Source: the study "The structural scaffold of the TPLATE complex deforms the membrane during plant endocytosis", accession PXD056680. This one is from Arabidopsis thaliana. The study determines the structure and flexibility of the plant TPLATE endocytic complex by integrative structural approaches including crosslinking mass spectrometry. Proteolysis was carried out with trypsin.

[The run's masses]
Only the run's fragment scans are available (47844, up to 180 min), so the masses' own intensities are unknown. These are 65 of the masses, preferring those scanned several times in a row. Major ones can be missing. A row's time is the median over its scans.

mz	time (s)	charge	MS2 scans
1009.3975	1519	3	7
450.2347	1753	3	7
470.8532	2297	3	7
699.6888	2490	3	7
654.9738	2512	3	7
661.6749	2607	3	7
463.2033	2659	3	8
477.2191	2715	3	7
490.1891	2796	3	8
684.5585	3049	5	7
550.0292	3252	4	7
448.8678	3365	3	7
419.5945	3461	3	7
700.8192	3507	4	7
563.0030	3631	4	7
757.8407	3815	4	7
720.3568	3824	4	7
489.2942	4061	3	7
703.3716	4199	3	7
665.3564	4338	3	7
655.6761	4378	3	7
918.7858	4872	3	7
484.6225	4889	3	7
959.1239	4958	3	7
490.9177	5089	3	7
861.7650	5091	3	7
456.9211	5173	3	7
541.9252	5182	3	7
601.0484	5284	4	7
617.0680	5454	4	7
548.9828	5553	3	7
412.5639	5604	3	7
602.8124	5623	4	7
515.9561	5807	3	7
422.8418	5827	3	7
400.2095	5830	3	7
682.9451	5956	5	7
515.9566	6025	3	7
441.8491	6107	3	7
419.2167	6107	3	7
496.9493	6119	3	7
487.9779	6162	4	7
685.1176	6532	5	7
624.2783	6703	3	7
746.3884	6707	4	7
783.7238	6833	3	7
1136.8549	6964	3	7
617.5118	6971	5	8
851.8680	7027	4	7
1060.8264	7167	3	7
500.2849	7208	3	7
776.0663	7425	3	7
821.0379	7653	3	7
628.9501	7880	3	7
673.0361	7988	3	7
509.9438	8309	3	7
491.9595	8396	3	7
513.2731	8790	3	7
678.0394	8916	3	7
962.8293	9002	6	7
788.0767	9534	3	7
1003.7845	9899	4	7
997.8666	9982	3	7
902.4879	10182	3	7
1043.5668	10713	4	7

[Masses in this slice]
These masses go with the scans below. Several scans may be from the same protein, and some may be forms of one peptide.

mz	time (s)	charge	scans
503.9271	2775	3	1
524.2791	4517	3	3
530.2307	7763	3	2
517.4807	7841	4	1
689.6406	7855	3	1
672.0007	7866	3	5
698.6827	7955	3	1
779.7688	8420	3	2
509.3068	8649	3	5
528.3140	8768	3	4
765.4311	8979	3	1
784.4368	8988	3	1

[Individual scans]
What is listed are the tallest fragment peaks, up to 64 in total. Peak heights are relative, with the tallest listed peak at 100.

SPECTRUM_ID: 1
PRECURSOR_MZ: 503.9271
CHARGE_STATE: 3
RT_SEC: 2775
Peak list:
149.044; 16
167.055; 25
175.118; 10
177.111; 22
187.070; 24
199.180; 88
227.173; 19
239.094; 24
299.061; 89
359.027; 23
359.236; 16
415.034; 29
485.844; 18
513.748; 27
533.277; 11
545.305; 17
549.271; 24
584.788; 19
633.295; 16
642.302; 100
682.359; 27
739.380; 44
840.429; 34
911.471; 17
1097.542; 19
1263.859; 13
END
Explained peaks: {"y1": 175.12, "internal-DA": 187.07, "a2": 199.18, "b2": 227.17, "y3": 359.24, "y10 2+": 513.75, "y5": 545.31, "y11 2+": 549.27, "y12 2+": 584.79, "y13-H2O 2+": 633.30, "y13 2+": 642.30, "y6": 682.36, "y7": 739.38, "y8": 840.43, "y9": 911.47, "y11": 1097.54}
Proposed peptides:
1. LIDAADATGHADIAR	99%

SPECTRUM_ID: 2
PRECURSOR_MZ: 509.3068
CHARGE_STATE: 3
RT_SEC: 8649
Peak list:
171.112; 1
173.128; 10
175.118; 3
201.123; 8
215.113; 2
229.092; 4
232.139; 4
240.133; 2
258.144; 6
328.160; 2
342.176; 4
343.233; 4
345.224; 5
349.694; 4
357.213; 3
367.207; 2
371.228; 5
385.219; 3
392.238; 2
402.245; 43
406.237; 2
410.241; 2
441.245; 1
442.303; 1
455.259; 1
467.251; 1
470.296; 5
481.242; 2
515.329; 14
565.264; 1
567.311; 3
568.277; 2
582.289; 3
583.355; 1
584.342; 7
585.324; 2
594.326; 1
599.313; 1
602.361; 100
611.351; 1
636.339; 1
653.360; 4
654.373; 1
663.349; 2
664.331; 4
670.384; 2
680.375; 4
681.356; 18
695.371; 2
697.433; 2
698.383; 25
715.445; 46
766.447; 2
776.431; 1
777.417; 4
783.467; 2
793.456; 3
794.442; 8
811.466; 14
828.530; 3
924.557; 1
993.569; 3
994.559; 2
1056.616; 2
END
Explained peaks: {"internal-GL": 171.11, "a2": 173.13, "y1": 175.12, "b2": 201.12, "y2-NH3": 215.11, "internal-NN": 229.09, "y2": 232.14, "b3-H2O": 240.13, "b3": 258.14, "internal-VNN": 328.16, "internal-NNL": 342.18, "a4": 343.23, "y3": 345.22, "internal-SGLV": 357.21, "b4": 371.23, "y4-NH3": 385.22, "y4": 402.25, "internal-LVNN": 441.25, "a5": 442.30, "internal-NNLI": 455.26, "b5": 470.30, "y5": 515.33, "b6-NH3": 567.31, "b6": 584.34, "y6": 602.36, "a7": 670.38, "b7-H2O": 680.38, "b7-NH3": 681.36, "y7-H2O": 697.43, "b7": 698.38, "y7": 715.45, "a8": 783.47, "b8-H2O": 793.46, "b8-NH3": 794.44, "b8": 811.47, "y8": 828.53, "b9": 924.56, "b10-H2O": 993.57, "b10-NH3": 994.56, "y10": 1056.62}
Proposed peptides:
1. LSGLVNNLISIGLGR	99%

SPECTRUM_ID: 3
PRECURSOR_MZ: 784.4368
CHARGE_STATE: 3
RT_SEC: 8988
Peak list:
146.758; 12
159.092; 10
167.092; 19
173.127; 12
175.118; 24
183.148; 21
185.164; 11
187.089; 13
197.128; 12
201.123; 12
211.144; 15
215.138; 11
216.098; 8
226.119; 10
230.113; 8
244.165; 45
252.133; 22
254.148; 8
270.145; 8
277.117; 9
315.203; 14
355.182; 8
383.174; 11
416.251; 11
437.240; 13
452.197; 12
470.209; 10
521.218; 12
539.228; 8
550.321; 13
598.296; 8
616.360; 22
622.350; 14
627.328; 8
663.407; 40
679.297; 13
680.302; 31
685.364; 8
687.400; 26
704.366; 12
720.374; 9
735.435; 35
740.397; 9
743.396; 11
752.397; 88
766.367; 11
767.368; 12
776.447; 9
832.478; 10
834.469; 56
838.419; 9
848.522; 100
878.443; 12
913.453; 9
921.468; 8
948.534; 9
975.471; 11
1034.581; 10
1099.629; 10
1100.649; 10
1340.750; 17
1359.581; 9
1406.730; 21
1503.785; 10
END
Explained peaks: {"internal-SI-CO": 173.13, "internal-PI-CO": 183.15, "internal-IT-H2O": 197.13, "internal-SI": 201.12, "internal-PI": 211.14, "internal-IT": 215.14, "y2": 244.17, "internal-PPG": 252.13, "internal-TAP": 270.15, "y3": 315.20, "internal-PPGM": 383.17, "y4": 416.25, "internal-PPIE": 437.24, "b10 2+": 550.32, "y6": 616.36, "b5": 622.35, "internal-PPIEIL": 663.41, "y7": 687.40, "b6": 735.44, "y15-H2O 2+": 743.40, "y15 2+": 752.40, "y8": 834.47, "b7": 848.52, "y10": 1034.58, "b10": 1099.63, "y14": 1406.73, "y15": 1503.79}
Proposed peptides:
1. (+57.02)-KPPIEILPPGMSSIFASITAPK	40%
2. KPPIE(+57.02)ILPPGMSSIFASITAPK	20%
Positional isomers that this scan does not fully resolve.

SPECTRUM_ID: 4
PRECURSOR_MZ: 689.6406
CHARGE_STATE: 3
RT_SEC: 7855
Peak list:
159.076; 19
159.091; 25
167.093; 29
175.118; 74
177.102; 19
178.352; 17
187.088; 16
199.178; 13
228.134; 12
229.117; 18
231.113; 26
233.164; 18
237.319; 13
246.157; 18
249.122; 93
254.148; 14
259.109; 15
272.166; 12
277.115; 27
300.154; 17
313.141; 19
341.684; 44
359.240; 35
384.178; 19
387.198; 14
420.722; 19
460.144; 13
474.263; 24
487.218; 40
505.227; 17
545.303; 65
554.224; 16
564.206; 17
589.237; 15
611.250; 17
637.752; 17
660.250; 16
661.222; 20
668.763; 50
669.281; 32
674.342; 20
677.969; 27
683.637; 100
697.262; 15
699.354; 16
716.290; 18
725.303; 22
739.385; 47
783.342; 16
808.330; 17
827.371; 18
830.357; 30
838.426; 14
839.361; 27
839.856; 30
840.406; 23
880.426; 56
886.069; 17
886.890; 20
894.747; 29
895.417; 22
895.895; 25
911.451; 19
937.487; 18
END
Against scan 1, this peptide measures about 557.14 Da heavier. The peaks in common include scan 1's y1, y3, y5, y7 and y9.
Explained peaks: {"internal-TG": 159.08, "y1": 175.12, "internal-LD": 229.12, "y2": 246.16, "a2": 249.12, "b2-H2O": 259.11, "b2": 277.12, "internal-IDA": 300.15, "y6 2+": 341.68, "y3": 359.24, "y8 2+": 420.72, "y4": 474.26, "b4-H2O": 487.22, "b4": 505.23, "y5": 545.30, "y12 2+": 611.25, "y13-NH3 2+": 660.25, "y13 2+": 668.76, "precursor-H2O 3+": 683.64, "y14-H2O 2+": 716.29, "y14 2+": 725.30, "y7": 739.39, "y16-H2O 2+": 830.36, "y16 2+": 839.36, "y16 2+ isotope": 839.86, "y17-H2O 2+": 886.89, "y17 2+": 895.90, "y9": 911.45}
Proposed peptides:
1. EFLDLIDAADATGHADIAR, carrying an iron(III) ion in place of three protons (+52.911 Da) at an undetermined site	90%

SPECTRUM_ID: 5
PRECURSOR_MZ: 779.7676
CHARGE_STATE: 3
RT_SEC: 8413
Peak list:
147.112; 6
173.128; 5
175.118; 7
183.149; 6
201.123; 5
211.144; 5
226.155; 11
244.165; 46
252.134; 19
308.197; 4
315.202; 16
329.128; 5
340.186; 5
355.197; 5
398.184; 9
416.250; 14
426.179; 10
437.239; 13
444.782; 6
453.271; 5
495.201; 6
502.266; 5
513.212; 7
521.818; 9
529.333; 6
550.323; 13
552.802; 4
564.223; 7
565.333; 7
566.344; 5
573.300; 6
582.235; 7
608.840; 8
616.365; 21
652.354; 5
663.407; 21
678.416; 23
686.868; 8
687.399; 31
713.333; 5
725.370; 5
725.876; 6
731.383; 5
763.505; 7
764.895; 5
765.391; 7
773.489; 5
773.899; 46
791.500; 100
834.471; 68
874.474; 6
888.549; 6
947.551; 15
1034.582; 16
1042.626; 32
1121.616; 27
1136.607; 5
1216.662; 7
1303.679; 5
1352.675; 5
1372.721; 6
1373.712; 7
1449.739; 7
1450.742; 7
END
Explained peaks: nothing assigned
Proposed peptides: not identified

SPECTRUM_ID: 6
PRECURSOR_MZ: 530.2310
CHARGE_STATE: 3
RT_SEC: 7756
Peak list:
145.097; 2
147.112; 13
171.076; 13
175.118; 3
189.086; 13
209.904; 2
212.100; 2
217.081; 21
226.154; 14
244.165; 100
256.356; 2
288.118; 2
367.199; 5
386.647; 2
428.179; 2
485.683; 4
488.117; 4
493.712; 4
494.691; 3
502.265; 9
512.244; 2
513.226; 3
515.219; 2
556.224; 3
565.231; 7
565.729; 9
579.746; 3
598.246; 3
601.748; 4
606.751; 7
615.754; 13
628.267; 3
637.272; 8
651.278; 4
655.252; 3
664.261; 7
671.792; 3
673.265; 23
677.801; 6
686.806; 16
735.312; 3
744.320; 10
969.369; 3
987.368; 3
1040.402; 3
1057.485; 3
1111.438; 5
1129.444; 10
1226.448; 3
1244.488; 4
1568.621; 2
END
Explained peaks: {"y1": 147.11, "a2": 189.09, "b2": 217.08, "y2-H2O": 226.15, "y2": 244.17, "b3": 288.12, "b5-H2O": 428.18, "y11-H2O 2+": 606.75, "y11 2+": 615.75, "y12 2+": 651.28, "y13-H2O 2+": 677.80, "y13 2+": 686.81, "y14-H2O 2+": 735.31, "y14 2+": 744.32}
Proposed peptides:
1. TDAASAFLASLEDPK, carrying an iron(III) ion in place of three protons (+52.911 Da) at an undetermined site	30%

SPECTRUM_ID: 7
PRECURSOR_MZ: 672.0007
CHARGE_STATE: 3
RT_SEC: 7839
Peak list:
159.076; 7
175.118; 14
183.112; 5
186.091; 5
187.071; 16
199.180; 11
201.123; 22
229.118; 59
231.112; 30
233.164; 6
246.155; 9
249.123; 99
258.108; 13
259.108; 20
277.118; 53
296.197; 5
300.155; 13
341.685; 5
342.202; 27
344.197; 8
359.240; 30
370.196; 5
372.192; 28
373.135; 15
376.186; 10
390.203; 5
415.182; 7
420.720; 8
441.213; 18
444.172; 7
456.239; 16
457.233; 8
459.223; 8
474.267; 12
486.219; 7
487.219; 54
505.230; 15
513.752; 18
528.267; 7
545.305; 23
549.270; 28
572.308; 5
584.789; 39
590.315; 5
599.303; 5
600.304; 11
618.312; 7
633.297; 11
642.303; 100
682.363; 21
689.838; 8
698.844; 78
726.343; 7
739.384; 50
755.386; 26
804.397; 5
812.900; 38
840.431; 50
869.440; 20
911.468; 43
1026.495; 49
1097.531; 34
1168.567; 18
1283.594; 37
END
Against scan 4, the neutral mass is about 52.92 Da lighter. Shared peaks include scan 4's y2, y3, y4, y5, y6 2+, y7, y8 2+ and y9. Shifted by that mass, divided by the ion's charge: scan 4's y12 2+ to 584.79, y13 2+ to 642.30, y14 2+ to 698.84, y16 2+ to 812.90, y17 2+ to 869.44.
Explained peaks: {"internal-TG": 159.08, "y1": 175.12, "internal-DA": 187.07, "internal-LD-CO": 201.12, "internal-LD": 229.12, "y2": 246.16, "a2": 249.12, "internal-DAA": 258.11, "b2-H2O": 259.11, "b2": 277.12, "internal-IDA": 300.16, "y6 2+": 341.69, "internal-LDL": 342.20, "y3": 359.24, "y7 2+": 370.20, "b3-H2O": 372.19, "internal-DAAD": 373.14, "internal-FLD": 376.19, "b3": 390.20, "y8 2+": 420.72, "y9 2+": 456.24, "internal-DLID": 457.23, "y4": 474.27, "b4-H2O": 487.22, "b4": 505.23, "y10 2+": 513.75, "y5": 545.31, "y11 2+": 549.27, "y12 2+": 584.79, "a5": 590.32, "b5-H2O": 600.30, "b5": 618.31, "y13-H2O 2+": 633.30, "y13 2+": 642.30, "y6": 682.36, "y14-H2O 2+": 689.84, "y14 2+": 698.84, "b14-H2O 2+": 726.34, "y7": 739.38, "y15 2+": 755.39, "y16 2+": 812.90, "y8": 840.43, "y17 2+": 869.44, "y9": 911.47, "y10": 1026.50, "y11": 1097.53, "y12": 1168.57, "y13": 1283.59}
Proposed peptides:
1. EFLDLIDAADATGHADIAR	99%

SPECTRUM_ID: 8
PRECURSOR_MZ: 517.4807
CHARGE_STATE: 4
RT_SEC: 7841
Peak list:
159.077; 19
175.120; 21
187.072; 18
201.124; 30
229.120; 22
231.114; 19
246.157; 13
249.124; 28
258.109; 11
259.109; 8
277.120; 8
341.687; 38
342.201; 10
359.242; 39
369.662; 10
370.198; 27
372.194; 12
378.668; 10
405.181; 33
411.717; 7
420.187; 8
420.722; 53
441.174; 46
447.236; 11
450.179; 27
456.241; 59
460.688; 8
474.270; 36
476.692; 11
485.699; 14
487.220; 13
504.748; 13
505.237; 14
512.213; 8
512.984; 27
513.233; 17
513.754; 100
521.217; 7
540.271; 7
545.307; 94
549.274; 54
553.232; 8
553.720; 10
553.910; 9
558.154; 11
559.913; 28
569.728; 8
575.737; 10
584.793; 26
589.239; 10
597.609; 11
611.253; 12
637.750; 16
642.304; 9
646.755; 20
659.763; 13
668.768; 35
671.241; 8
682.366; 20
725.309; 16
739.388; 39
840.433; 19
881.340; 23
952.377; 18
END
The same neutral mass as scan 4, at another charge and at about the same time. A modification may sit on another residue here, which would move the fragments between the two sites. Recurring here: that scan's y3, y4, y5, y6 2+, y7, y8 2+, y13 2+ and y14 2+.
Explained peaks: {"internal-TG": 159.08, "y1": 175.12, "internal-AD": 187.07, "internal-LD-CO": 201.12, "internal-LD": 229.12, "y2": 246.16, "a2": 249.12, "internal-AAD": 258.11, "b2-H2O": 259.11, "b2": 277.12, "y6 2+": 341.69, "y3": 359.24, "y7 2+": 370.20, "b3-H2O": 372.19, "y8-H2O 2+": 411.72, "y16 4+": 420.19, "y8 2+": 420.72, "y9-H2O 2+": 447.24, "y9 2+": 456.24, "y4": 474.27, "b4-H2O": 487.22, "y10-H2O 2+": 504.75, "b4": 505.24, "precursor-H2O 4+": 512.98, "precursor-H2O 4+ isotope": 513.23, "y10 2+": 513.75, "y11-H2O 2+": 540.27, "y5": 545.31, "y11 2+": 549.27, "y16 3+": 559.91, "y12 2+": 584.79, "y17 3+": 597.61, "y13-H2O 2+": 659.76, "y13 2+": 668.77, "y6": 682.37, "y14 2+": 725.31, "y7": 739.39, "y8": 840.43, "b8-H2O": 952.38}
Proposed peptides:
1. EFLDLIDAADATGHADIAR + an iron(III) ion in place of three protons (+52.911 Da) (site open)	90%

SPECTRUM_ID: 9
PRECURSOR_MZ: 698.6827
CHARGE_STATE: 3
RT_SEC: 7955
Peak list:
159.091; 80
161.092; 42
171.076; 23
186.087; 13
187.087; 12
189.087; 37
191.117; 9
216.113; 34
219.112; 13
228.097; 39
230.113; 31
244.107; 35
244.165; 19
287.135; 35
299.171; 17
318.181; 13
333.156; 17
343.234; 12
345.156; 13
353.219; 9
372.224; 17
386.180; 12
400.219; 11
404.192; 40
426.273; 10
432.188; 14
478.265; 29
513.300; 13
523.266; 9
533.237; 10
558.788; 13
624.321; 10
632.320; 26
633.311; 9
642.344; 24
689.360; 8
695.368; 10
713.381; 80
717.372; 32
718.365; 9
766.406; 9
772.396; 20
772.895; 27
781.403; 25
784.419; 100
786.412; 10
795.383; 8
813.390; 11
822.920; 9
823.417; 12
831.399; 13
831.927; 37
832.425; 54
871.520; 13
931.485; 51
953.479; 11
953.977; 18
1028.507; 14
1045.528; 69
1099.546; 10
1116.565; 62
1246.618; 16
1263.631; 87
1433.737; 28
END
Explained peaks: {"imm(W)": 159.09, "a2": 161.09, "b2-H2O": 171.08, "internal-QG": 186.09, "b2": 189.09, "internal-FA-CO": 191.12, "internal-GW-CO": 216.11, "internal-FA": 219.11, "b3-H2O": 228.10, "internal-TQ": 230.11, "internal-GW": 244.11, "y2": 244.17, "internal-TQG": 287.14, "internal-QGI": 299.17, "internal-GIF": 318.18, "internal-FAN": 333.16, "y3": 343.23, "internal-TGW": 345.16, "internal-TQGI": 400.22, "a4": 404.19, "b4": 432.19, "y10 2+": 523.27, "b5": 533.24, "y11 2+": 558.79, "y12 2+": 632.32, "y14 2+": 717.37, "y15-H2O 2+": 772.40, "y15-NH3 2+": 772.90, "y15 2+": 781.40, "b8-H2O": 813.39, "y16-H2O 2+": 822.92, "y16-NH3 2+": 823.42, "b8": 831.40, "y16 2+": 831.93, "y8": 832.43, "y9": 931.49, "y18 2+": 953.48, "y18 2+ isotope": 953.98, "y10-NH3": 1028.51, "y10": 1045.53, "y11-NH3": 1099.55, "y11": 1116.57, "y12-NH3": 1246.62, "y12": 1263.63, "y14": 1433.74}
Proposed peptides:
1. STGWTQGIFANVAAESMVPK	75%

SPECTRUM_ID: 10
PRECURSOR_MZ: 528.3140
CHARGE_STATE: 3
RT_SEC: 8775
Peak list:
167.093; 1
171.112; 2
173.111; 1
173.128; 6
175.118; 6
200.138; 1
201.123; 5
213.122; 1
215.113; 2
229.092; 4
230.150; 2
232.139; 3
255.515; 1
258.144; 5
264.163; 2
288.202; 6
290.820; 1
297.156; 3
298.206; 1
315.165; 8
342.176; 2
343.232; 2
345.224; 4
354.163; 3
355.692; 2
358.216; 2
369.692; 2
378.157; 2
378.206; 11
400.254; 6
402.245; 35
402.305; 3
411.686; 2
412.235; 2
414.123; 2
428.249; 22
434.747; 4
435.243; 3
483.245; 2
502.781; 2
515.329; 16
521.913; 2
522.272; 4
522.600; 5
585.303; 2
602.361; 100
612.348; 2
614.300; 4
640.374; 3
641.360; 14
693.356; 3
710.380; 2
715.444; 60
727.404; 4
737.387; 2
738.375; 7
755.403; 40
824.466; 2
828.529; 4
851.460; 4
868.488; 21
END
Against scan 2, the neutral mass is about 57.02 Da heavier. Recurring here: that scan's y1, y2, y3, y4, y5, y6, y7 and y8. Shifted by that mass: scan 2's b2 to 258.14, b3 to 315.17, b4 to 428.25, b6 to 641.36, b7 to 755.40.
Explained peaks: {"b1": 171.11, "internal-IS-CO": 173.13, "y1": 175.12, "internal-IS": 201.12, "y2-NH3": 215.11, "internal-NN": 229.09, "a2": 230.15, "y2": 232.14, "b2": 258.14, "b3-H2O": 297.16, "b3": 315.17, "internal-NNL": 342.18, "y3": 345.22, "a4": 400.25, "y4": 402.25, "b4": 428.25, "y5": 515.33, "y6": 602.36, "b6": 641.36, "y7": 715.44, "a7": 727.40, "b7-H2O": 737.39, "b7-NH3": 738.38, "b7": 755.40, "y8": 828.53, "b8-NH3": 851.46, "b8": 868.49}
Proposed peptides:
1. (+57.02)-LSGLVNNLISIGLGR	85%

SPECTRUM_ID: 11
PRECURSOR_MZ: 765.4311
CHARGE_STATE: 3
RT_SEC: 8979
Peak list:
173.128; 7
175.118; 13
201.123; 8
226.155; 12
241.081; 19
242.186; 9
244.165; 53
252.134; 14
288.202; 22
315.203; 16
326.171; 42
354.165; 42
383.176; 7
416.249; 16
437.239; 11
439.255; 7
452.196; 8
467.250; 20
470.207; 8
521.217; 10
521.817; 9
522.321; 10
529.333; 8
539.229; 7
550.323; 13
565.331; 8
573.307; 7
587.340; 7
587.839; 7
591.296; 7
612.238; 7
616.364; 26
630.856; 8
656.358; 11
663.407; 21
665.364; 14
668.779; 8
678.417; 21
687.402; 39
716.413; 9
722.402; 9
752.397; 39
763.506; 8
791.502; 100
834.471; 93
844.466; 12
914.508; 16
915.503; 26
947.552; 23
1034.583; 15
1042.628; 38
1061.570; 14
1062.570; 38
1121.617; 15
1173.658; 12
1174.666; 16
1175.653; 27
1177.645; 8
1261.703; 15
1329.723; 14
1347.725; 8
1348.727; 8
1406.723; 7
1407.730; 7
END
Explained peaks: {"internal-SI-CO": 173.13, "internal-SI": 201.12, "b2": 226.16, "y2": 244.17, "internal-PPG": 252.13, "y3": 315.20, "internal-PPGM": 383.18, "y4": 416.25, "internal-PPIE": 437.24, "internal-PPGMS": 470.21, "b10 2+": 521.82, "b10 2+ isotope": 522.32, "y5": 529.33, "internal-PPIEI": 550.32, "b5": 565.33, "b11 2+": 587.34, "b11 2+ isotope": 587.84, "y6": 616.36, "b12 2+": 630.86, "internal-PPIEIL": 663.41, "b13-H2O 2+": 665.36, "b6": 678.42, "y7": 687.40, "b14-NH3 2+": 722.40, "y15 2+": 752.40, "a7": 763.51, "b7": 791.50, "y8": 834.47, "y9": 947.55, "y10": 1034.58, "b10": 1042.63, "y11": 1121.62, "b11": 1173.66, "b11 isotope": 1174.67, "b13-H2O": 1329.72, "b13": 1347.73, "b13 isotope": 1348.73, "y14": 1406.72, "y14 isotope": 1407.73}
Proposed peptides:
1. KPPIEILPPGMSSIFASITAPK	99%

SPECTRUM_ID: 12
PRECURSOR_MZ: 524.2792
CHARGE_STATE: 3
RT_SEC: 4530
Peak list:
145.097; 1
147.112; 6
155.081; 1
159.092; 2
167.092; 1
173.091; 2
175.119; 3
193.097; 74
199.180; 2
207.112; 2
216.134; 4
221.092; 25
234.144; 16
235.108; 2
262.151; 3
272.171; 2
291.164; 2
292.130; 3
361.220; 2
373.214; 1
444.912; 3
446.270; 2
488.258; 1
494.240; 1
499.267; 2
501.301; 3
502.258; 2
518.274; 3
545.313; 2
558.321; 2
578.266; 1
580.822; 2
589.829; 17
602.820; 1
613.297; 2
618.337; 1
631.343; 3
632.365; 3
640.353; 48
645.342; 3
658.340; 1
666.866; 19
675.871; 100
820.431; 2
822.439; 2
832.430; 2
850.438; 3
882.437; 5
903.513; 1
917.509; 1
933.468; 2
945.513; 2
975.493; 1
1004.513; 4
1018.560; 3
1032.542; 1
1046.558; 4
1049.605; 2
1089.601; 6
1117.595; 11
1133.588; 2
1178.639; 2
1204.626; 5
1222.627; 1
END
Explained peaks: nothing assigned
Proposed peptides: unknown

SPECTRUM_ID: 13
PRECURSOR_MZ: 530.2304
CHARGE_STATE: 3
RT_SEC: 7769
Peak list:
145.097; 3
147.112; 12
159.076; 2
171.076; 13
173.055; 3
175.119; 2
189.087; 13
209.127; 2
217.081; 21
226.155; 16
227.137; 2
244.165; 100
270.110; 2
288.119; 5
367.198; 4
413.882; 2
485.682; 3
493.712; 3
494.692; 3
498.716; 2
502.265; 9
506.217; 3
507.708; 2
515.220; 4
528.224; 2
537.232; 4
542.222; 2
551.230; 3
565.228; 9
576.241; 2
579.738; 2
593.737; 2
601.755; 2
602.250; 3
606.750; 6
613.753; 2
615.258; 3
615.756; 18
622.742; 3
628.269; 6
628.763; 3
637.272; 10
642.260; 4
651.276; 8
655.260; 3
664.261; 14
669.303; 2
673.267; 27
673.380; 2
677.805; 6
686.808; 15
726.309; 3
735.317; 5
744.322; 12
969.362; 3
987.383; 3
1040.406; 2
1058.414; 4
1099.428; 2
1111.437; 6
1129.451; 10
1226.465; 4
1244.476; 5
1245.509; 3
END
Explained peaks: nothing assigned
Proposed peptides: not identified

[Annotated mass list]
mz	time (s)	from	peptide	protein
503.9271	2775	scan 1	LIDAADATGHADIAR	TWD40-2
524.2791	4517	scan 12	unlabelled	-
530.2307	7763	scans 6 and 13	TDAASAFLASLEDPK with an iron(III) ion in place of three protons (+52.911 Da); the site is not settled (only a guess)	TWD40-2, if the peptide is right
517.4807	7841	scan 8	EFLDLIDAADATGHADIAR + an iron(III) ion in place of three protons (+52.911 Da) (site open)	TWD40-2
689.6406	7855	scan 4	EFLDLIDAADATGHADIAR plus an iron(III) ion in place of three protons (+52.911 Da), site not determined	TWD40-2
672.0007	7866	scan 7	EFLDLIDAADATGHADIAR	TWD40-2
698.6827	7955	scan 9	STGWTQGIFANVAAESMVPK (uncertain)	-
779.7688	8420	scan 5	unlabelled	-
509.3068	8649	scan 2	LSGLVNNLISIGLGR	TWD40-2
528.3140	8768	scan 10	(+57.02)-LSGLVNNLISIGLGR	TWD40-2
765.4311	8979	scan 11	KPPIEILPPGMSSIFASITAPK	TWD40-2
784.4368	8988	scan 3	(+57.02)-KPPIEILPPGMSSIFASITAPK (only a guess)	TWD40-2, if the peptide is right

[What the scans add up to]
- Scans 1, 2, 4, 7, 8, 10 and 11: 4 peptides of Transducin/WD40 repeat-like superfamily protein (TWD40-2, F4KIH8). These scans cover residues 1014-1032, 1069-1083 and 1170-1191 of its 1377 residues. Scans 3 and 6 may belong here too.